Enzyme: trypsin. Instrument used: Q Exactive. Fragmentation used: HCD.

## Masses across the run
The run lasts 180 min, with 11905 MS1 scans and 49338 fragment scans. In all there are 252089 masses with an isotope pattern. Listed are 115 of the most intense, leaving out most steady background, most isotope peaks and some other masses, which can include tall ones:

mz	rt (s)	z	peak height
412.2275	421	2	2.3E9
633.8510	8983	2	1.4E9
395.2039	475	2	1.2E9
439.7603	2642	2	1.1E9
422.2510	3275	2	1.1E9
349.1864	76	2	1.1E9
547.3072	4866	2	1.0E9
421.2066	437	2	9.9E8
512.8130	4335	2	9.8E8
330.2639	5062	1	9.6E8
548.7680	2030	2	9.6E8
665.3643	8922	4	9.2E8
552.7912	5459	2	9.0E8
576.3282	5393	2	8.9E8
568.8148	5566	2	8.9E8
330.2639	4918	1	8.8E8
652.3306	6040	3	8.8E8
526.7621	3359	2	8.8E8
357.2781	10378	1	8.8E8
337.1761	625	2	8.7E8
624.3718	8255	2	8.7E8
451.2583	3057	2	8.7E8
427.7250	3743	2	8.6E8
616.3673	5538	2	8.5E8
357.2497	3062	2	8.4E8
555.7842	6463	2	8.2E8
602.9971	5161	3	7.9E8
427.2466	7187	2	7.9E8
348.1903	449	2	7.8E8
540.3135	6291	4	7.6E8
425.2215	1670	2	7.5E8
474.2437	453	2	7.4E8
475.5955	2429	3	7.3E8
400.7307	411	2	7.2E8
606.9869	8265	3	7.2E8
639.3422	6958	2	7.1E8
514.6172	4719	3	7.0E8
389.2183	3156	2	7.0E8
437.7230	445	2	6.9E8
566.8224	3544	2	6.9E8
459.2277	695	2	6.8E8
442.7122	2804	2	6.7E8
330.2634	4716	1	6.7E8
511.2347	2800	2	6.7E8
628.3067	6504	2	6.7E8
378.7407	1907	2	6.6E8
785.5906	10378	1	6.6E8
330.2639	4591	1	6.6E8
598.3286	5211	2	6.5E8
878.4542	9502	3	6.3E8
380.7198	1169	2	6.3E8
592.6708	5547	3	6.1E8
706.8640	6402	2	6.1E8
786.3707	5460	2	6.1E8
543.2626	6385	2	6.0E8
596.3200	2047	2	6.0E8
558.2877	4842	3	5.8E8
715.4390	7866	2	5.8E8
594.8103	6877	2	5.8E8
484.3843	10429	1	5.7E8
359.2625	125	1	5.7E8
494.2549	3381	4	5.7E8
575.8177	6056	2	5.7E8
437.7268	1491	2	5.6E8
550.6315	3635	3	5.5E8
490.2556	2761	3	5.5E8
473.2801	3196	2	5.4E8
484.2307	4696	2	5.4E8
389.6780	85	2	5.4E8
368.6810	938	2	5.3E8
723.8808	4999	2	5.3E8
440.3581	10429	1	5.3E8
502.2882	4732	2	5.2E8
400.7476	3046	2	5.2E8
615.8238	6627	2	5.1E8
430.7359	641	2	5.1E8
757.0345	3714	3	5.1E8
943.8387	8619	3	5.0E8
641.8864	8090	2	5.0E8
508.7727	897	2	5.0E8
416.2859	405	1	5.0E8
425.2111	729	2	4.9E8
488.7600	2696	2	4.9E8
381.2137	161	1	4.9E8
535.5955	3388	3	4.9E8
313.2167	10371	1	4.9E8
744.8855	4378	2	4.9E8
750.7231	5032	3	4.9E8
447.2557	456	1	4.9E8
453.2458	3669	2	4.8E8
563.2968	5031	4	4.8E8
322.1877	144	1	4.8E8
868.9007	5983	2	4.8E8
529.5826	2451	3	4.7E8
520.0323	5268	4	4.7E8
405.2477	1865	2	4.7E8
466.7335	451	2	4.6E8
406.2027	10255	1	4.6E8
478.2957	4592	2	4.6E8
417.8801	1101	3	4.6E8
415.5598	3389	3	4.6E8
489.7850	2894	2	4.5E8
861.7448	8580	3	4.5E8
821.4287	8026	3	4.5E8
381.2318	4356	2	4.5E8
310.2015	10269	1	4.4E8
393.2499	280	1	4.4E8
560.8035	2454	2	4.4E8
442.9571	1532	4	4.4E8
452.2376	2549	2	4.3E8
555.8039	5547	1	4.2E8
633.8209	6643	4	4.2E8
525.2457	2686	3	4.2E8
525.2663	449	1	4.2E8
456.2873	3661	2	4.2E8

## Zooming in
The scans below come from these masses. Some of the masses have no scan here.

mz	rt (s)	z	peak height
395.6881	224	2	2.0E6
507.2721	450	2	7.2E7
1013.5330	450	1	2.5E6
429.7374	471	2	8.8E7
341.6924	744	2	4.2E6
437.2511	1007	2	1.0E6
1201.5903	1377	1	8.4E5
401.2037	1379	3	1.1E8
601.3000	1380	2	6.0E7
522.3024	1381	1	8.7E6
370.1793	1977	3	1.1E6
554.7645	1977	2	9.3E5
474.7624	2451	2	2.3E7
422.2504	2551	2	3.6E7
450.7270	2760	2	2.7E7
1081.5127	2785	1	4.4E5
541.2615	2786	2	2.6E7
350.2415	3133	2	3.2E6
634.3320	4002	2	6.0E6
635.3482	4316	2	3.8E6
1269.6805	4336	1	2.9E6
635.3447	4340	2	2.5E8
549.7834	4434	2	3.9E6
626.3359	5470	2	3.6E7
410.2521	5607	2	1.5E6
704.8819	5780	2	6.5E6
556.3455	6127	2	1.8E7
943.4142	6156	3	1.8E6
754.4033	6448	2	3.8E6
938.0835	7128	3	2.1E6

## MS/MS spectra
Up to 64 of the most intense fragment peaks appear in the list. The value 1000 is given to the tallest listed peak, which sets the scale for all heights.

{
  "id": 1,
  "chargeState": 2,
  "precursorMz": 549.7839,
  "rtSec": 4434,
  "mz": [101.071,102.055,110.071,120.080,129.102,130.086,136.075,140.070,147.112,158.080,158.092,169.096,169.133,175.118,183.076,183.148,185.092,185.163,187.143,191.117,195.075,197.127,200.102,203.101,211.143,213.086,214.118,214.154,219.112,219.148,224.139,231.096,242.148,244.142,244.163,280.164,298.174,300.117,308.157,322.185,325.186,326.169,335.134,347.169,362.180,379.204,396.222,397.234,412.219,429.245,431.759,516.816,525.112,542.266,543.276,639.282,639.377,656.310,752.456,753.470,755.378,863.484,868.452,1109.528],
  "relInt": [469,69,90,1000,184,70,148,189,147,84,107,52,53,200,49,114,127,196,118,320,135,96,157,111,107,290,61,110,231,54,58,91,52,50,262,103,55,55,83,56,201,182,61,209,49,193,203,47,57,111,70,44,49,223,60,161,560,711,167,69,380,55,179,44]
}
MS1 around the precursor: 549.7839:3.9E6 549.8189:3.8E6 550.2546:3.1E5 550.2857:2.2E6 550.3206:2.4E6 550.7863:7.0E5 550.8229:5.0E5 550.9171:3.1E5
Possible identities:
  ETLVNYGFR | 99%
Marked peaks: 102.055 is a1+, 120.080 is Imm-F, 136.075 is Imm-Y, 158.092 is y1-NH3+, 175.118 is y1+, 203.101 is a2+, 213.086 is b2-H2O+, 214.118 is internal VN, 231.096 is b2+, 322.185 is y2+, 326.169 is b3-H2O+, 335.134 is internal NYG, 362.180 is y3-NH3+, 379.204 is y3+, 542.266 is y4+, 639.282 is y5-NH3+, 656.310 is y5+, 755.378 is y6+, 868.452 is y7+

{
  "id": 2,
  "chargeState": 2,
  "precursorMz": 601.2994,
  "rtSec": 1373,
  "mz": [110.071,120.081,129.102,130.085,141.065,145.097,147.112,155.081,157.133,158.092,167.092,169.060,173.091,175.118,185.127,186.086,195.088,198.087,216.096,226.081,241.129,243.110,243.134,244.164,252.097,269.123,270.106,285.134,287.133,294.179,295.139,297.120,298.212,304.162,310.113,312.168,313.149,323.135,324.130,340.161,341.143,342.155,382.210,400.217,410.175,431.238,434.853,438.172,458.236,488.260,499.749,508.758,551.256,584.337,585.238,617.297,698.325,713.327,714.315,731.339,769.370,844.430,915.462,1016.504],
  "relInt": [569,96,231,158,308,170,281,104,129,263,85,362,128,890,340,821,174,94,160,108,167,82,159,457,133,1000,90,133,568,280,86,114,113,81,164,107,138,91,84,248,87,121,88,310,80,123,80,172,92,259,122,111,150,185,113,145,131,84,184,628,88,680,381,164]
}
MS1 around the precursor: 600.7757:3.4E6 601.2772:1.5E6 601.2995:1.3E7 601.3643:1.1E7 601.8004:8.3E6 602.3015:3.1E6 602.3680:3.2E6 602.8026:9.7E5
Possible identities:
  ANTAINEGHFK | 99%
Marked peaks: 110.071 is Imm-H, 120.081 is Imm-F, 129.102 is y1-H2O+, 130.085 is y1-NH3+, 145.097 is internal TA-CO, 147.112 is y1+, 155.081 is internal TA-H2O, 157.133 is internal AI-CO, 158.092 is a2+, 167.092 is internal GH-CO, 169.060 is b2-NH3+, 173.091 is internal TA, 185.127 is internal AI, 186.086 is b2+, 195.088 is internal GH, 198.087 is internal NT-H2O, 216.096 is internal NT, 269.123 is b3-H2O+, 270.106 is b3-NH3+, 285.134 is internal HF, 287.133 is b3+, 294.179 is y2+, 324.130 is internal EGH, 340.161 is b4-H2O+, 341.143 is b4-NH3+, 342.155 is internal GHF, 400.217 is internal NTAI, 431.238 is y3+, 438.172 is internal NEGH, 458.236 is y8++, 488.260 is y4+, 499.749 is y9-H2O++, 508.758 is y9++, 617.297 is y5+, 713.327 is y6-H2O+, 714.315 is y6-NH3+, 731.339 is y6+, 844.430 is y7+, 915.462 is y8+, 1016.504 is y9+

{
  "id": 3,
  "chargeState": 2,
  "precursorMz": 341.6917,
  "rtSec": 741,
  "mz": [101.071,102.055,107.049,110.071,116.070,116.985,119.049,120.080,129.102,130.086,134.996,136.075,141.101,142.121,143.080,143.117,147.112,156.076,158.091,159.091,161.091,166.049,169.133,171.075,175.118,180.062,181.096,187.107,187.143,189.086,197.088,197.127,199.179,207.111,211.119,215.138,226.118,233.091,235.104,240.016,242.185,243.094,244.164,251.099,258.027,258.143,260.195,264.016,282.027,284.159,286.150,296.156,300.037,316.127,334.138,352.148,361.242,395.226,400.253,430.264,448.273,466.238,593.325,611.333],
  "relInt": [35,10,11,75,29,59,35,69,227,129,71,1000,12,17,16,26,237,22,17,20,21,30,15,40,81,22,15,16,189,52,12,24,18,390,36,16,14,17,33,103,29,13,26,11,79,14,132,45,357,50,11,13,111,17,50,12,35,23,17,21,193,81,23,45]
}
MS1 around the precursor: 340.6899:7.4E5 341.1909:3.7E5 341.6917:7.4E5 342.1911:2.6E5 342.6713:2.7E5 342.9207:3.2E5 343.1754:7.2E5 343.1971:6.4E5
Possible identities: no reliable match

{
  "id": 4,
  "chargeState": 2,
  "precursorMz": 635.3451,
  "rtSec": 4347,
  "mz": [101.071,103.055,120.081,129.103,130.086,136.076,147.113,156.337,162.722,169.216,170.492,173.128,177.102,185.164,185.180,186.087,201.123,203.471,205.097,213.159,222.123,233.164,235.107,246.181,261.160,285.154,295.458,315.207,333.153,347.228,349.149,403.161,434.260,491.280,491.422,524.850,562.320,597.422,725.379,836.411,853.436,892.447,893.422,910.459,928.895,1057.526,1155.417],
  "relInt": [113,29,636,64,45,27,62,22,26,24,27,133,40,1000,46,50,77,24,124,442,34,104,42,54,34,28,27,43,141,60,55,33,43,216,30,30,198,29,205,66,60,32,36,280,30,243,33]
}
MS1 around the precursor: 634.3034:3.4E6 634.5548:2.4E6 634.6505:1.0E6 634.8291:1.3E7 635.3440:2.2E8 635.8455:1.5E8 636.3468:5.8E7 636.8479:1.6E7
Possible identities:
  VLFGQYAGSTVK | 99%
Marked peaks: 101.071 is Imm-Q, 120.081 is Imm-F, 129.103 is y1-H2O+, 130.086 is y1-NH3+, 136.076 is Imm-Y, 147.113 is y1+, 173.128 is internal TV-CO, 177.102 is internal FG-CO, 185.164 is a2+, 186.087 is internal GQ, 201.123 is internal TV, 205.097 is internal FG, 213.159 is b2+, 233.164 is internal LF-CO, 235.107 is internal YA, 246.181 is y2+, 261.160 is internal LF, 333.153 is internal FGQ, 347.228 is y3+, 349.149 is internal GQY, 434.260 is y4+, 491.280 is y5+, 562.320 is y6+, 725.379 is y7+, 836.411 is y8-NH3+, 853.436 is y8+, 892.447 is y9-H2O+, 910.459 is y9+, 1057.526 is y10+

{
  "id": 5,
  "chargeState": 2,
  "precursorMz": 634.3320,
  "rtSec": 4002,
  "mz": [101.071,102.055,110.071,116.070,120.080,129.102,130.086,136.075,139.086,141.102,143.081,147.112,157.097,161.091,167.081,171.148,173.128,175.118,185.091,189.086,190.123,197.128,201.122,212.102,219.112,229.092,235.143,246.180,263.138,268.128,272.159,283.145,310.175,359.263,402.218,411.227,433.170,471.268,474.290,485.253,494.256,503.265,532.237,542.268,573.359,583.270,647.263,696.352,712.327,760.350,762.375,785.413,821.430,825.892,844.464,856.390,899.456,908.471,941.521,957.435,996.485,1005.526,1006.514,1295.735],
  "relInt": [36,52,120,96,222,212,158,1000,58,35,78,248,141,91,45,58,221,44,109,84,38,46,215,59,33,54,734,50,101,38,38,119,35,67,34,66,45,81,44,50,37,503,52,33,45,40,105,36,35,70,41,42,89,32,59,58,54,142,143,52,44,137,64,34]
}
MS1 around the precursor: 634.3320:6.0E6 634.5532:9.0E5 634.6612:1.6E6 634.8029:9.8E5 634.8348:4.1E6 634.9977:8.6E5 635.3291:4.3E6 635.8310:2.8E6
Possible identities:
  YVPSTM[Oxidation]VDLVK | 99%
Marked peaks: 129.102 is y1-H2O+, 130.086 is y1-NH3+, 136.075 is Imm-Y, 147.112 is y1+, 157.097 is internal PS-CO, 161.091 is internal ST-CO, 167.081 is internal PS-H2O, 185.091 is internal PS, 189.086 is internal ST, 197.128 is internal VP, 235.143 is a2+, 246.180 is y2+, 263.138 is b2+, 359.263 is y3+, 402.218 is y7-H2O++, 411.227 is y7++, 433.170 is internal PSTM[Oxidation], 471.268 is y9-CH4SO++, 474.290 is y4+, 494.256 is y9-H2O++, 503.265 is y9++, 532.237 is internal PSTM[Oxidation]V, 573.359 is y5+, 647.263 is internal PSTM[Oxidation]VD, 908.471 is y8+, 941.521 is y9-CH4SO+, 1005.526 is y9+

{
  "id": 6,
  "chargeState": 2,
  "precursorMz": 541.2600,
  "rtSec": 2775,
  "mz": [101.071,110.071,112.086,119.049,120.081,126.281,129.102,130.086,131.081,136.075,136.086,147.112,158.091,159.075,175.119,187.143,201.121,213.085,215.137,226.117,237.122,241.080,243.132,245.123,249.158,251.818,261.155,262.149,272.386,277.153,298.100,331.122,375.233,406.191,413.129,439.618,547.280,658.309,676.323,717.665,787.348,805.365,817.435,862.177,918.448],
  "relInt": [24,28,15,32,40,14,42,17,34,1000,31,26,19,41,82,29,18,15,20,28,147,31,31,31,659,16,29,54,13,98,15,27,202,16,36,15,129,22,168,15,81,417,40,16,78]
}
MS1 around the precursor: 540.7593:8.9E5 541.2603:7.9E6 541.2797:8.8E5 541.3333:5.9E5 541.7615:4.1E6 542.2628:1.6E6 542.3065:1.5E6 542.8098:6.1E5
Possible identities:
  YLEEGDLSR | 99%
Marked peaks: 112.086 is Imm-R-NH3, 136.075 is Imm-Y, 158.091 is y1-NH3+, 175.119 is y1+, 201.121 is internal LS, 215.137 is internal LE-CO, 237.122 is y4-NH3++, 243.132 is internal LE, 245.123 is y2-NH3+, 249.158 is a2+, 262.149 is y2+, 277.153 is b2+, 375.233 is y3+, 406.191 is b3+, 547.280 is y5+, 658.309 is y6-H2O+, 676.323 is y6+, 787.348 is y7-H2O+, 805.365 is y7+, 918.448 is y8+

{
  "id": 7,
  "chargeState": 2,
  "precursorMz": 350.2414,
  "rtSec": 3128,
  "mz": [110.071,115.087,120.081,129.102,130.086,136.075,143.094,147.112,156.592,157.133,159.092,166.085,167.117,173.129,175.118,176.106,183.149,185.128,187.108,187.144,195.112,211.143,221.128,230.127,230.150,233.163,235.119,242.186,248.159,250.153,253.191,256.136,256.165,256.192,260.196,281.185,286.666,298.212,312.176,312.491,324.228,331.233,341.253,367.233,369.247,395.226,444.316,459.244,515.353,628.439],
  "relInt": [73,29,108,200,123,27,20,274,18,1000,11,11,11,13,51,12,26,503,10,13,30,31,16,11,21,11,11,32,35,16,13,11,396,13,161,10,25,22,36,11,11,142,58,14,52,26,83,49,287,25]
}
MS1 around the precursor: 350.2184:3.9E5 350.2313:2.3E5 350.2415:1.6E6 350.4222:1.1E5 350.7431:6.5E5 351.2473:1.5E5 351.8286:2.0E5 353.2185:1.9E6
Possible identities:
  ALAIAIK | 95%
Marked peaks: 129.102 is y1-H2O+, 130.086 is y1-NH3+, 147.112 is y1+, 157.133 is a2+, 167.117 is b2-H2O+, 185.128 is b2+, 242.186 is y2-H2O+, 256.165 is b3+, 260.196 is y2+, 298.212 is internal LAI, 331.233 is y3+, 341.253 is a4+, 369.247 is b4+, 444.316 is y4+, 515.353 is y5+, 628.439 is y6+

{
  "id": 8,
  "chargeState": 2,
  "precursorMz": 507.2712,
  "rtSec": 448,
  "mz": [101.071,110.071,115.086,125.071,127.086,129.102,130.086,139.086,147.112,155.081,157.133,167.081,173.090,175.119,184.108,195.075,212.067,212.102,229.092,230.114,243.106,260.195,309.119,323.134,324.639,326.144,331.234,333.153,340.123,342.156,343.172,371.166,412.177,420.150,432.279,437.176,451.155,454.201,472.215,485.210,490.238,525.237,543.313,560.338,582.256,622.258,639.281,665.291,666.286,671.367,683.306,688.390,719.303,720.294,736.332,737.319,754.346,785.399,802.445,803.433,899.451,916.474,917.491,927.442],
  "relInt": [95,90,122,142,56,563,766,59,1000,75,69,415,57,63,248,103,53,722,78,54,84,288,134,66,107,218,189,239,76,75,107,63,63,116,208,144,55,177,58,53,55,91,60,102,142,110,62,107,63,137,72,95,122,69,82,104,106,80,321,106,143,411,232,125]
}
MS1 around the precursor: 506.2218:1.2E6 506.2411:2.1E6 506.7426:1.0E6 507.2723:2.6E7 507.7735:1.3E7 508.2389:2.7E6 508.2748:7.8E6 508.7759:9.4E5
Possible identities:
  PNNQQTAIK | 99%
Marked peaks: 101.071 is Imm-Q, 129.102 is y1-H2O+, 130.086 is y1-NH3+, 147.112 is y1+, 155.081 is internal TA-H2O, 173.090 is internal TA, 184.108 is a2+, 195.075 is b2-NH3+, 212.102 is b2+, 229.092 is internal NN, 230.114 is internal QT, 243.106 is internal NQ, 260.195 is y2+, 309.119 is b3-NH3+, 326.144 is b3+, 331.234 is y3+, 371.166 is internal NQQ, 432.279 is y4+, 437.176 is b4-NH3+, 454.201 is b4+, 472.215 is internal NQQT, 485.210 is internal NNQQ, 543.313 is y5-NH3+, 560.338 is y5+, 582.256 is b5+, 665.291 is b6-H2O+, 666.286 is b6-NH3+, 671.367 is y6-NH3+, 683.306 is b6+, 688.390 is y6+, 736.332 is b7-H2O+, 737.319 is b7-NH3+, 754.346 is b7+, 802.445 is y7+, 899.451 is y8-NH3+, 916.474 is y8+

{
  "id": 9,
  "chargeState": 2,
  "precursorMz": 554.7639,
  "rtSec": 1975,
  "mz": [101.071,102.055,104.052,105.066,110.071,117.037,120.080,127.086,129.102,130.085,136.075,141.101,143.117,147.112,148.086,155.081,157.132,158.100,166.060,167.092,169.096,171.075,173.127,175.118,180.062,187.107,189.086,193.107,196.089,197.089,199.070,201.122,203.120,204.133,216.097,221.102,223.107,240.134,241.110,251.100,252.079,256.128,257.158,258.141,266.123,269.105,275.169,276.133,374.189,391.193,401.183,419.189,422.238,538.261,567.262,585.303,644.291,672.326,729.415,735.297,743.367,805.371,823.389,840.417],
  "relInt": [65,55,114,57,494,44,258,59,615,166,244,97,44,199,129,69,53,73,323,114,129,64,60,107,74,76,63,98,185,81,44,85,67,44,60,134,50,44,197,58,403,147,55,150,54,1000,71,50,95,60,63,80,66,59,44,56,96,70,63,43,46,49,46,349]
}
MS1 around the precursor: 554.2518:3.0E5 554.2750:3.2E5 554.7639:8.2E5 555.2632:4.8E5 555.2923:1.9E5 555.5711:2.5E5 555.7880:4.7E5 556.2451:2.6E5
Possible identities:
  MHPASYFQK | 99%
Marked peaks: 101.071 is Imm-Q, 104.052 is Imm-M, 110.071 is Imm-H, 120.080 is Imm-F, 129.102 is y1-H2O+, 130.085 is y1-NH3+, 136.075 is Imm-Y, 141.101 is internal PA-CO, 147.112 is y1+, 169.096 is internal PA, 223.107 is internal SY-CO, 241.110 is a2+, 251.100 is internal SY, 256.128 is internal PAS, 257.158 is y2-H2O+, 258.141 is y2-NH3+, 269.105 is b2+, 275.169 is y2+, 276.133 is internal FQ, 419.189 is b4-H2O+, 422.238 is y3+, 585.303 is y4+, 672.326 is y5+, 743.367 is y6+, 823.389 is y7-NH3+, 840.417 is y7+

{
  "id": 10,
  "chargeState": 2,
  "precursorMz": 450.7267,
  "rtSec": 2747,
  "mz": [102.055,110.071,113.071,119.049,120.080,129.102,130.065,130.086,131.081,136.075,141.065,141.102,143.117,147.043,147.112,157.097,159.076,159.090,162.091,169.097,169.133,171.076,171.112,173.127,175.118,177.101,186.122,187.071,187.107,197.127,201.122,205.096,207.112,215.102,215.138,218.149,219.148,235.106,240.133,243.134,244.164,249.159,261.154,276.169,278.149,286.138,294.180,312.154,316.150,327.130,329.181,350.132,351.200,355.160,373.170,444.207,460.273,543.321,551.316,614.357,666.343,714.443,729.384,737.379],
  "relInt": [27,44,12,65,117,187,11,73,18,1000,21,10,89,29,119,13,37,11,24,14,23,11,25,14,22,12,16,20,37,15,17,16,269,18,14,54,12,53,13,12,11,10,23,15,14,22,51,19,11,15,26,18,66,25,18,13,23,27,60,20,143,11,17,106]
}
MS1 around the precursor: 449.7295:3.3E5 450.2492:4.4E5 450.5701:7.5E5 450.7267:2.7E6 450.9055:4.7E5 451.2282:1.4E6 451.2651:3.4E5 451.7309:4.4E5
Possible identities:
  YADVTGFK | 99%
Marked peaks: 120.080 is Imm-F, 129.102 is y1-H2O+, 130.086 is y1-NH3+, 131.081 is internal TG-CO, 136.075 is Imm-Y, 141.065 is internal TG-H2O, 147.112 is y1+, 159.076 is internal TG, 173.127 is internal VT-CO, 177.101 is internal GF-CO, 187.071 is internal AD, 187.107 is internal DV-CO, 201.122 is internal VT, 205.096 is internal GF, 207.112 is a2+, 215.102 is internal DV, 235.106 is b2+, 276.169 is y2-H2O+, 286.138 is internal ADV, 294.180 is y2+, 316.150 is internal DVT, 350.132 is b3+, 351.200 is y3+, 373.170 is internal DVTG, 551.316 is y5+, 666.343 is y6+, 737.379 is y7+

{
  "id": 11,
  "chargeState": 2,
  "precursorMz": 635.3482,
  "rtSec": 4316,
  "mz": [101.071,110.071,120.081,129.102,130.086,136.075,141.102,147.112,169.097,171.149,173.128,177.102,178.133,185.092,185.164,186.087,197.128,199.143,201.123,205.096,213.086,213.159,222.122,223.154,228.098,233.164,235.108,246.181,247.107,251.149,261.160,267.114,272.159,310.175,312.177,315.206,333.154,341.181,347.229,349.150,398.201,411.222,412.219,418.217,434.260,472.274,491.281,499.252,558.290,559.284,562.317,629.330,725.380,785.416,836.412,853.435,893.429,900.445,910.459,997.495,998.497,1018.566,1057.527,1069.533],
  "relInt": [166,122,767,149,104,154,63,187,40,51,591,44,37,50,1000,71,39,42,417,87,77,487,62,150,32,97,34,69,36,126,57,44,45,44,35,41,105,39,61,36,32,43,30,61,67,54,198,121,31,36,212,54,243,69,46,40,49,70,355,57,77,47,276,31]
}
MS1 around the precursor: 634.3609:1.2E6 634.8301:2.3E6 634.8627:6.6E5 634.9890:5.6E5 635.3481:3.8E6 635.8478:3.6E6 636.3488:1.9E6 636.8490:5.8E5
Same precursor as scan 4. Recurring here: that scan's y3+, y4+, y5+, y6+, y7+, y8+, y9+ and y10+.
Possible identities:
  VLFGQYAGSTVK | 99%
Marked peaks: 101.071 is Imm-Q, 120.081 is Imm-F, 129.102 is y1-H2O+, 130.086 is y1-NH3+, 136.075 is Imm-Y, 147.112 is y1+, 173.128 is internal TV-CO, 177.102 is internal FG-CO, 185.164 is a2+, 186.087 is internal GQ, 201.123 is internal TV, 205.096 is internal FG, 213.159 is b2+, 233.164 is internal LF-CO, 235.108 is internal YA, 246.181 is y2+, 261.160 is internal LF, 333.154 is internal FGQ, 347.229 is y3+, 349.150 is internal GQY, 418.217 is y8-H2O++, 434.260 is y4+, 491.281 is y5+, 562.317 is y6+, 725.380 is y7+, 836.412 is y8-NH3+, 853.435 is y8+, 893.429 is y9-NH3+, 910.459 is y9+, 1057.527 is y10+

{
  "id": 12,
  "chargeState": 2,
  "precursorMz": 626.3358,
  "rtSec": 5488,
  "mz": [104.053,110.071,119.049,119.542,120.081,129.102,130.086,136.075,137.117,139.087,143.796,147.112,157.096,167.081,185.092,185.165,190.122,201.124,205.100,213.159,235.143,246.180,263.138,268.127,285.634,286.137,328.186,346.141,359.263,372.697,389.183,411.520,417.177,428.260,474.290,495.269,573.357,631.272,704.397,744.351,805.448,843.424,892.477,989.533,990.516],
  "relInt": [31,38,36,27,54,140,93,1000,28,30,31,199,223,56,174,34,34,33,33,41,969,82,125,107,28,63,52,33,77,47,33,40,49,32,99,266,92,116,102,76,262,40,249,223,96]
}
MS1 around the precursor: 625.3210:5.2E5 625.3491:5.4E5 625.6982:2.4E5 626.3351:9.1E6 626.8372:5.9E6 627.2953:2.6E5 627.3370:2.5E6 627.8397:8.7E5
Compared with scan 5, this peptide measures about 15.99 Da lighter. Shared peaks include that scan's b2+, y1+, y2+, y3+, y4+ and y5+. Moved by the same mass, divided by the ion's charge: scan 5's y8+ to 892.477, y9+ to 989.533, y9++ to 495.269.
Possible identities:
  YVPSTMVDLVK | 99%
Marked peaks: 104.053 is Imm-M, 129.102 is y1-H2O+, 130.086 is y1-NH3+, 136.075 is Imm-Y, 147.112 is y1+, 157.096 is internal PS-CO, 167.081 is internal PS-H2O, 185.092 is internal PS, 185.165 is internal LV-CO, 213.159 is internal LV, 235.143 is a2+, 246.180 is y2+, 263.138 is b2+, 268.127 is internal PST-H2O, 286.137 is internal PST, 328.186 is internal VDL, 346.141 is internal MVD, 359.263 is y3+, 417.177 is internal PSTM, 474.290 is y4+, 495.269 is y9++, 573.357 is y5+, 631.272 is internal PSTMVD, 704.397 is y6+, 805.448 is y7+, 892.477 is y8+, 989.533 is y9+

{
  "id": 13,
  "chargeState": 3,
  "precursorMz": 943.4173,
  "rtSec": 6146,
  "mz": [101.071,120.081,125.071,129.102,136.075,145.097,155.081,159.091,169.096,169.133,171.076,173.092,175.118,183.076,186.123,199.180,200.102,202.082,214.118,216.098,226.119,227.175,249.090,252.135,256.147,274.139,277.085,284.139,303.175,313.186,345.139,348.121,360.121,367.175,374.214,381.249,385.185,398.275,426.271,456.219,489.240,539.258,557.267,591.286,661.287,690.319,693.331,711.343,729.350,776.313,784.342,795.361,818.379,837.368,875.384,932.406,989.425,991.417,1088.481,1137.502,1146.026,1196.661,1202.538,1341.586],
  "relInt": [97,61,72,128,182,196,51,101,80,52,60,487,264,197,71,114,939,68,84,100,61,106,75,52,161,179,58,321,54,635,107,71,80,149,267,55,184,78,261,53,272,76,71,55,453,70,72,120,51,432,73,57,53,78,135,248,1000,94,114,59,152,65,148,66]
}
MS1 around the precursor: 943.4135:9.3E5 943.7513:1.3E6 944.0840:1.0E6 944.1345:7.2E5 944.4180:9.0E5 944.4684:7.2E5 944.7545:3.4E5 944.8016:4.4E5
Possible identities:
  TATPWTAYAQAEM[Oxidation]TSNVGGVDGDDAQR | 99%
Marked peaks: 101.071 is Imm-Q, 136.075 is Imm-Y, 145.097 is a2+, 155.081 is b2-H2O+, 159.091 is Imm-W, 173.092 is b2+, 175.118 is y1+, 186.123 is internal NV-CO, 200.102 is internal AQ, 202.082 is internal SN, 214.118 is internal NV, 249.090 is internal M[Oxidation]T, 274.139 is b3+, 277.085 is internal EM[Oxidation], 284.139 is internal PW, 303.175 is y2+, 313.186 is internal VGGV, 348.121 is internal AEM[Oxidation], 367.175 is internal TPW-H2O, 374.214 is y3+, 385.185 is internal TPW, 456.219 is internal ATPW, 489.240 is y4+, 539.258 is b5-H2O+, 557.267 is b5+, 661.287 is y6+, 690.319 is internal PWTAYA, 711.343 is b7-H2O+, 729.350 is b7+, 776.313 is y7+, 875.384 is y8+, 932.406 is y9+, 989.425 is y10+, 1202.538 is y12+

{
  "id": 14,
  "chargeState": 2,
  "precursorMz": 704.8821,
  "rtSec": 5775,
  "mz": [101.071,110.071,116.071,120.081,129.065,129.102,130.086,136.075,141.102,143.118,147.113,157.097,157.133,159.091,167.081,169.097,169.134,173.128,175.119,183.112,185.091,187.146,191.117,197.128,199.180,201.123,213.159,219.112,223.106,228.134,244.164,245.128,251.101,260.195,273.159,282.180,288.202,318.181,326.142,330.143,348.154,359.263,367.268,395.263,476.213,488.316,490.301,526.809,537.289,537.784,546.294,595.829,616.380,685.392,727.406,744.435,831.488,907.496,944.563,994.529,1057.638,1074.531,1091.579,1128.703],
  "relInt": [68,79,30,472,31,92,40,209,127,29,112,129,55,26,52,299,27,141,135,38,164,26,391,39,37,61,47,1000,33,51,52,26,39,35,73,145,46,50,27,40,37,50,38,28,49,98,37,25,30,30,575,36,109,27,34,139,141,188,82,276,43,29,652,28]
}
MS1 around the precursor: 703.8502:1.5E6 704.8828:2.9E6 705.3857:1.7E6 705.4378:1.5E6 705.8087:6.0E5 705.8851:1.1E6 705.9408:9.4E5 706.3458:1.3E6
Possible identities: no reliable match

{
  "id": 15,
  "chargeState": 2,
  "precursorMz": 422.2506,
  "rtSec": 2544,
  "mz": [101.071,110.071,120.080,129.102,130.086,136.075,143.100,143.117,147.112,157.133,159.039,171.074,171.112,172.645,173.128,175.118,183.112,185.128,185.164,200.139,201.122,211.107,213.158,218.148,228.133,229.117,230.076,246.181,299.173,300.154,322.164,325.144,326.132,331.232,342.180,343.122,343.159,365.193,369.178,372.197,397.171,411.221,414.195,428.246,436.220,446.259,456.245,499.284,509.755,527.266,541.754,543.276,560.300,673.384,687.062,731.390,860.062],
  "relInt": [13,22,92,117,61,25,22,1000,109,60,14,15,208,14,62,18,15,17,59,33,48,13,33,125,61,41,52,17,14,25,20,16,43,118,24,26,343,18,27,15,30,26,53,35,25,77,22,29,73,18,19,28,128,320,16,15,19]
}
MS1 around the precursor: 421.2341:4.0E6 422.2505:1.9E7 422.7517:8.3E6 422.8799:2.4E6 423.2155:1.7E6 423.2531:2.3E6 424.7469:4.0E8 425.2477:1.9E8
Possible identities:
  AVLNDLAK | 98%
Marked peaks: 129.102 is y1-H2O+, 130.086 is y1-NH3+, 143.117 is a2+, 147.112 is y1+, 157.133 is internal LA-CO, 171.112 is b2+, 185.128 is internal LA, 185.164 is internal VL-CO, 200.139 is y2-H2O+, 201.122 is y2-NH3+, 213.158 is internal VL, 218.148 is y2+, 228.133 is internal LN, 229.117 is internal DL, 230.076 is internal ND, 300.154 is internal DLA, 331.232 is y3+, 343.159 is internal LND, 414.195 is internal NDLA, 428.246 is y4-H2O+, 446.259 is y4+, 456.245 is internal LNDL, 543.276 is y5-NH3+, 560.300 is y5+, 673.384 is y6+

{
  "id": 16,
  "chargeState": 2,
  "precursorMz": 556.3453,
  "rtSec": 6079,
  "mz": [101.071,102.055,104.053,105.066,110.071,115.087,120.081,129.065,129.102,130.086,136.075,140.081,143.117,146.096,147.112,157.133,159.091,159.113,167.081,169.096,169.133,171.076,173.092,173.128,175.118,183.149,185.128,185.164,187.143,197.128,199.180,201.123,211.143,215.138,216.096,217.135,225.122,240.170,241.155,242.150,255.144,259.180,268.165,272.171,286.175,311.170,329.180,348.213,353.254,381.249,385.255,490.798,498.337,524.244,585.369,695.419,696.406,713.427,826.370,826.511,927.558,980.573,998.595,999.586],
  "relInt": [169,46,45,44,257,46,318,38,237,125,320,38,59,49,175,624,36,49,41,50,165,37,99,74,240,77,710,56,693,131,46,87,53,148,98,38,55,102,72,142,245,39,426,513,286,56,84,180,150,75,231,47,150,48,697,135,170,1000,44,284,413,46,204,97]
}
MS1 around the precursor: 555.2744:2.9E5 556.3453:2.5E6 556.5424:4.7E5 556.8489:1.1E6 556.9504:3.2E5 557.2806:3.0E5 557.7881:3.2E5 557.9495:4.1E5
Possible identities:
  IATIQSLLPR | 99%
Marked peaks: 101.071 is Imm-Q, 157.133 is a2+, 173.092 is internal AT, 173.128 is internal SL-CO, 175.118 is y1+, 183.149 is internal LP-CO, 185.128 is b2+, 187.143 is internal TI-CO, 197.128 is internal TI-H2O, 201.123 is internal SL, 211.143 is internal LP, 215.138 is internal TI, 216.096 is internal QS, 242.150 is internal IQ, 255.144 is y2-NH3+, 268.165 is b3-H2O+, 272.171 is y2+, 286.175 is b3+, 311.170 is internal IQS-H2O, 329.180 is internal IQS, 348.213 is y6-H2O++, 381.249 is b4-H2O+, 385.255 is y3+, 490.798 is y9-H2O++, 498.337 is y4+, 585.369 is y5+, 695.419 is y6-H2O+, 696.406 is y6-NH3+, 713.427 is y6+, 826.511 is y7+, 927.558 is y8+, 998.595 is y9+

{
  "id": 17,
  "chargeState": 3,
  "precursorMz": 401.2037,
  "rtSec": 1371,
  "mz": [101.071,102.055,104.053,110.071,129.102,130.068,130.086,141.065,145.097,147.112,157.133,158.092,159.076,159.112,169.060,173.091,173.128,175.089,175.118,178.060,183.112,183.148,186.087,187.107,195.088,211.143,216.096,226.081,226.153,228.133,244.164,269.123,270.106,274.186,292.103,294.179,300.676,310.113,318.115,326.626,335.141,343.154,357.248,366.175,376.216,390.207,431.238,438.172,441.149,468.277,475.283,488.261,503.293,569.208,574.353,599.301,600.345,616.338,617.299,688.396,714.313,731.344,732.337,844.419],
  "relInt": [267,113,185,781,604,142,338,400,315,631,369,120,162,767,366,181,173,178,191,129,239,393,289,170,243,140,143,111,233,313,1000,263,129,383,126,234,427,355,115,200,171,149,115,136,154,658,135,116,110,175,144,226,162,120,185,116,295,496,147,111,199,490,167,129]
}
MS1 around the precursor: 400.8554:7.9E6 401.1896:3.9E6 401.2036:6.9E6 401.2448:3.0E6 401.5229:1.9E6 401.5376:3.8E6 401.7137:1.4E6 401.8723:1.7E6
The same neutral mass as scan 2, in a different charge state and at about the same time. Shared peaks include that scan's b2+, y1+, y2+, y3+, y4+, y5+, y6+ and y7+.
Possible identities:
  ANTAINEGHFK | 99%
Marked peaks: 102.055 is Imm-E, 110.071 is Imm-H, 129.102 is y1-H2O+, 130.086 is y1-NH3+, 147.112 is y1+, 158.092 is a2+, 169.060 is b2-NH3+, 186.087 is b2+, 269.123 is b3-H2O+, 270.106 is b3-NH3+, 294.179 is y2+, 366.175 is y6++, 431.238 is y3+, 438.172 is internal NEGH, 488.261 is y4+, 599.301 is y5-H2O+, 617.299 is y5+, 714.313 is y6-NH3+, 731.344 is y6+, 844.419 is y7+
Further peaks fit a co-eluting peptide: INVVASAK (2+, m/z 401.25): 228.133 is b2+, 376.216 is y4+, 475.283 is y5+, 574.353 is y6+, 688.396 is y7+

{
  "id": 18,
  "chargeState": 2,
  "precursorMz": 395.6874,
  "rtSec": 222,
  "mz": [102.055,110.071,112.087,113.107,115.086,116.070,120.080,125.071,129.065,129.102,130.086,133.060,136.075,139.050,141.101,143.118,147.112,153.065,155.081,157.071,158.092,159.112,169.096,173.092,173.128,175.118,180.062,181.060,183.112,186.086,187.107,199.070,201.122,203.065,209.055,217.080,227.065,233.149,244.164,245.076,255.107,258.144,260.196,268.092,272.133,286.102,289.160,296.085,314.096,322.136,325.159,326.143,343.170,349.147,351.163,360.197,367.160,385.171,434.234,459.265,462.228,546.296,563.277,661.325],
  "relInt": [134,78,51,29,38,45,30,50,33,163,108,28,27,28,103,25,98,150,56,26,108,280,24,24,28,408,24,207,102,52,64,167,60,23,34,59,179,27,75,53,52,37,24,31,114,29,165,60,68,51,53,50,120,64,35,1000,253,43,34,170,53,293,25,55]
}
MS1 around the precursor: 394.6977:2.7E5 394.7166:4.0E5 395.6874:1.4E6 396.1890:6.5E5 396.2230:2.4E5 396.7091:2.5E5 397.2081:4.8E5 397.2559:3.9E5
Possible identities:
  EDSVANR | 99%
Marked peaks: 102.055 is a1+, 112.087 is Imm-R-NH3, 158.092 is y1-NH3+, 159.112 is internal SV-CO, 169.096 is internal SV-H2O, 175.118 is y1+, 186.086 is internal AN, 187.107 is internal SV, 203.065 is internal DS, 217.080 is a2+, 227.065 is b2-H2O+, 245.076 is b2+, 258.144 is internal SVA, 272.133 is y2-NH3+, 289.160 is y2+, 314.096 is b3-H2O+, 343.170 is y3-NH3+, 360.197 is y3+, 459.265 is y4+, 546.296 is y5+, 661.325 is y6+

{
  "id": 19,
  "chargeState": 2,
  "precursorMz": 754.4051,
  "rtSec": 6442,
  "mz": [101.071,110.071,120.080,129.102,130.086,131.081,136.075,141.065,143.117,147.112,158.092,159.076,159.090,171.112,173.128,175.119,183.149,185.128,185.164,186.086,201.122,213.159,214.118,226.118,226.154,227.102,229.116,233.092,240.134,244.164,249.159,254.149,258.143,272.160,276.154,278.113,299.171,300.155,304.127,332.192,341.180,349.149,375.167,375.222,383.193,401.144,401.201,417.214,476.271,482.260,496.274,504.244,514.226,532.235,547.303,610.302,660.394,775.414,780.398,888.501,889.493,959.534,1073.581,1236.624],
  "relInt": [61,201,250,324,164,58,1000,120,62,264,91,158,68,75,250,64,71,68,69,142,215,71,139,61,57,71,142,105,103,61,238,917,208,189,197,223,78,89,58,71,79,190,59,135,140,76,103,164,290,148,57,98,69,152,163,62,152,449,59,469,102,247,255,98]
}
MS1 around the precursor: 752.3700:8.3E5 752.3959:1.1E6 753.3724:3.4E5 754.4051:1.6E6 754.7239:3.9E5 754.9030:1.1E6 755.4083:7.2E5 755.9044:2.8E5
Possible identities:
  ASIYNAIDLATVEK | 99%
Marked peaks: 129.102 is y1-H2O+, 130.086 is y1-NH3+, 131.081 is a2+, 136.075 is Imm-Y, 141.065 is b2-H2O+, 147.112 is y1+, 158.092 is internal NA-CO, 159.076 is b2+, 173.128 is internal SI-CO, 185.128 is internal AI, 186.086 is internal NA, 201.122 is internal SI, 229.116 is internal ID, 244.164 is a3+, 254.149 is b3-H2O+, 258.143 is y2-H2O+, 272.160 is b3+, 276.154 is y2+, 278.113 is internal YN, 299.171 is internal NAI, 300.155 is internal AID, 349.149 is internal YNA, 375.222 is y3+, 401.201 is internal DLAT, 417.214 is b4-H2O+, 476.271 is y4+, 532.235 is b5-NH3+, 547.303 is y5+, 610.302 is y11-NH3++, 660.394 is y6+, 775.414 is y7+, 888.501 is y8+, 959.534 is y9+, 1073.581 is y10+, 1236.624 is y11+

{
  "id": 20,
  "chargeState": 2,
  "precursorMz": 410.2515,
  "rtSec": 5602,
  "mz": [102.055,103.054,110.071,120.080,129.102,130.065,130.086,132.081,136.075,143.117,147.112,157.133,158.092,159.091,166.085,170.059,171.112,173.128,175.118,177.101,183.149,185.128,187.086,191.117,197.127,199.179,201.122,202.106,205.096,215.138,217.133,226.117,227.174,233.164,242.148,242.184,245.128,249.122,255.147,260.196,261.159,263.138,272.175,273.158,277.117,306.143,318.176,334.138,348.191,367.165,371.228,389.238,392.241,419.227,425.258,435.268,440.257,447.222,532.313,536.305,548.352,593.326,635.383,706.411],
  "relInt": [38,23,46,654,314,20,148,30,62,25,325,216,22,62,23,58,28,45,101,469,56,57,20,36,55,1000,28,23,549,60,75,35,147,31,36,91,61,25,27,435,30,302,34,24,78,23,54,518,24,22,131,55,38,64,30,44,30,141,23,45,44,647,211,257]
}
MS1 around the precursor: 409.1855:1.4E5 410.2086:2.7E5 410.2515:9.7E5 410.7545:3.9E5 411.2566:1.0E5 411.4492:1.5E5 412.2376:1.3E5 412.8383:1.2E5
Possible identities:
  LLGFEIK | 99%
Marked peaks: 102.055 is Imm-E, 120.080 is Imm-F, 129.102 is y1-H2O+, 130.086 is y1-NH3+, 143.117 is internal LG-CO, 147.112 is y1+, 171.112 is internal LG, 177.101 is internal GF-CO, 199.179 is a2+, 205.096 is internal GF, 227.174 is b2+, 242.184 is y2-H2O+, 249.122 is internal FE-CO, 260.196 is y2+, 277.117 is internal FE, 334.138 is internal GFE, 371.228 is y3-H2O+, 389.238 is y3+, 447.222 is internal LGFE, 536.305 is y4+, 593.326 is y5+, 706.411 is y6+

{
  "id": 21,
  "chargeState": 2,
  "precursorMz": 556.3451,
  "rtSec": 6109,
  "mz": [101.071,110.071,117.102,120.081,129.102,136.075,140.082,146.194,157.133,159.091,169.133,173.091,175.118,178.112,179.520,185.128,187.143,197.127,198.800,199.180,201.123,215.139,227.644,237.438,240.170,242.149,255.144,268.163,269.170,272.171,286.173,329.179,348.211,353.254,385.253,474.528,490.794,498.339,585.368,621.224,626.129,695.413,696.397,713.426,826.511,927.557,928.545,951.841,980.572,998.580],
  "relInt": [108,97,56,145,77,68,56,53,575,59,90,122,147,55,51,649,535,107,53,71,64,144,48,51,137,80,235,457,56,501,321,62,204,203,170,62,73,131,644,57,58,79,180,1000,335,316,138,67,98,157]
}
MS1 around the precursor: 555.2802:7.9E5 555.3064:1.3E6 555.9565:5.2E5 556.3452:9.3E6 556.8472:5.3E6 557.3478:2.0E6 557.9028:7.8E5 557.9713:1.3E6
The same precursor as scan 16. Shared peaks include that scan's y1+, y2+, y3+, y4+, y5+, y6+, y7+ and y8+.
Possible identities:
  IATIQSLLPR | 99%
Marked peaks: 101.071 is Imm-Q, 157.133 is a2+, 173.091 is internal AT, 175.118 is y1+, 185.128 is b2+, 187.143 is internal TI-CO, 197.127 is internal TI-H2O, 201.123 is internal SL, 215.139 is internal TI, 242.149 is internal IQ, 255.144 is y2-NH3+, 268.163 is b3-H2O+, 272.171 is y2+, 286.173 is b3+, 329.179 is internal IQS, 348.211 is y6-H2O++, 385.253 is y3+, 490.794 is y9-H2O++, 498.339 is y4+, 585.368 is y5+, 695.413 is y6-H2O+, 696.397 is y6-NH3+, 713.426 is y6+, 826.511 is y7+, 927.557 is y8+, 980.572 is y9-H2O+

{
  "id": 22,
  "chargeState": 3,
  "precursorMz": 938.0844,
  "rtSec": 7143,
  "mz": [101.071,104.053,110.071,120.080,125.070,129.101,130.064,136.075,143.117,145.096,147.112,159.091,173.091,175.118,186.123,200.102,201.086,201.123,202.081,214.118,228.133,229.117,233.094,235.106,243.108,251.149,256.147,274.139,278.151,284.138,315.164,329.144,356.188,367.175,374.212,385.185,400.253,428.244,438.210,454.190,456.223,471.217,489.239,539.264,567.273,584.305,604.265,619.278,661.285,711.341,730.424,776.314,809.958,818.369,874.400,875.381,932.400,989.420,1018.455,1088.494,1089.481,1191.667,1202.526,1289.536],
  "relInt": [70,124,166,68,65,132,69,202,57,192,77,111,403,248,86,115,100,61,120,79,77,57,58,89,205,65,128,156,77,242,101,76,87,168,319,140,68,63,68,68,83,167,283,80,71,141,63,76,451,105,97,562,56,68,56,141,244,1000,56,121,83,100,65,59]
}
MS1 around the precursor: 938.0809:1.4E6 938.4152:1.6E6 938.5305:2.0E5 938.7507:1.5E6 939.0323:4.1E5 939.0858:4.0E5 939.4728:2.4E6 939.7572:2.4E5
Relative to scan 13, this peptide measures about 16.00 Da lighter. Recurring here: scan 13's y3+, y4+, y6+, y7+, y8+, y9+, y10+ and y12+.
Possible identities:
  TATPWTAYAQAEMTSNVGGVDGDDAQR | 99%
Marked peaks: 101.071 is Imm-Q, 104.053 is Imm-M, 136.075 is Imm-Y, 145.096 is a2+, 159.091 is Imm-W, 173.091 is b2+, 175.118 is y1+, 186.123 is internal NV-CO, 200.102 is internal AQ, 201.086 is internal AE, 202.081 is internal SN, 214.118 is internal NV, 233.094 is internal MT, 235.106 is internal AY, 274.139 is b3+, 284.138 is internal PW, 329.144 is internal QAE, 367.175 is internal TPW-H2O, 374.212 is y3+, 385.185 is internal TPW, 456.223 is internal ATPW, 489.239 is y4+, 539.264 is b5-H2O+, 604.265 is y5+, 661.285 is y6+, 711.341 is b7-H2O+, 776.314 is y7+, 874.400 is b8-H2O+, 875.381 is y8+, 932.400 is y9+, 989.420 is y10+, 1088.494 is y11+, 1202.526 is y12+

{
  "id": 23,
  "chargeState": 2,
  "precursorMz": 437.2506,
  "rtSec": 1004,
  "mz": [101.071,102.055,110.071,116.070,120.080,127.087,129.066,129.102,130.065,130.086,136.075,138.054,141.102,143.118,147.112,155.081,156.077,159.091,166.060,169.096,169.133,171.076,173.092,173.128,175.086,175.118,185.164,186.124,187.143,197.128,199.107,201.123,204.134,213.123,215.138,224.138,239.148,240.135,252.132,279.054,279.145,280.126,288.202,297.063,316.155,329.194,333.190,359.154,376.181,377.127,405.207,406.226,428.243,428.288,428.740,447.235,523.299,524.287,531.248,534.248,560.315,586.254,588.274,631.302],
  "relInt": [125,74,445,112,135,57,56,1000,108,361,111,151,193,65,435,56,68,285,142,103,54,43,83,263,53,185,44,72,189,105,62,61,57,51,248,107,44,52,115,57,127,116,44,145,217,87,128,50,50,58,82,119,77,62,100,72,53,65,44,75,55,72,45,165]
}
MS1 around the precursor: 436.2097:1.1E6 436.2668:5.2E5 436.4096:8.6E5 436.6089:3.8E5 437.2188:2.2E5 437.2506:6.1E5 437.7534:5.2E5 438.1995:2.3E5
Possible identities: no confident match

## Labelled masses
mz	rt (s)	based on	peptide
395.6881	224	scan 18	EDSVANR
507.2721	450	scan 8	PNNQQTAIK
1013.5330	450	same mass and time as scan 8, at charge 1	PNNQQTAIK
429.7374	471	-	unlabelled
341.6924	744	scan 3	unlabelled
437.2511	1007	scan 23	unlabelled
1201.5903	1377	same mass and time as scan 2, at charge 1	ANTAINEGHFK
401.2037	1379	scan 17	ANTAINEGHFK
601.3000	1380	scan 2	ANTAINEGHFK
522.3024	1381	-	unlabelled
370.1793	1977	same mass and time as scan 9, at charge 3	MHPASYFQK
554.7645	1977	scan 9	MHPASYFQK
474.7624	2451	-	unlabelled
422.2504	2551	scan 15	AVLNDLAK
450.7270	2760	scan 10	YADVTGFK
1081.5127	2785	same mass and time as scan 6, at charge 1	YLEEGDLSR
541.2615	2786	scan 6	YLEEGDLSR
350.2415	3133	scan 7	ALAIAIK
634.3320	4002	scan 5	YVPSTM[Oxidation]VDLVK
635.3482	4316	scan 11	VLFGQYAGSTVK
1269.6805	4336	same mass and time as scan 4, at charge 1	VLFGQYAGSTVK
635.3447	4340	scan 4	VLFGQYAGSTVK
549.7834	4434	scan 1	ETLVNYGFR
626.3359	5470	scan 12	YVPSTMVDLVK
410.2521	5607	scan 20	LLGFEIK
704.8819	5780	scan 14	unlabelled
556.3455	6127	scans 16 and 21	IATIQSLLPR
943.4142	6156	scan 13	TATPWTAYAQAEM[Oxidation]TSNVGGVDGDDAQR
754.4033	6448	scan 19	ASIYNAIDLATVEK
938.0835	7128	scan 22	TATPWTAYAQAEMTSNVGGVDGDDAQR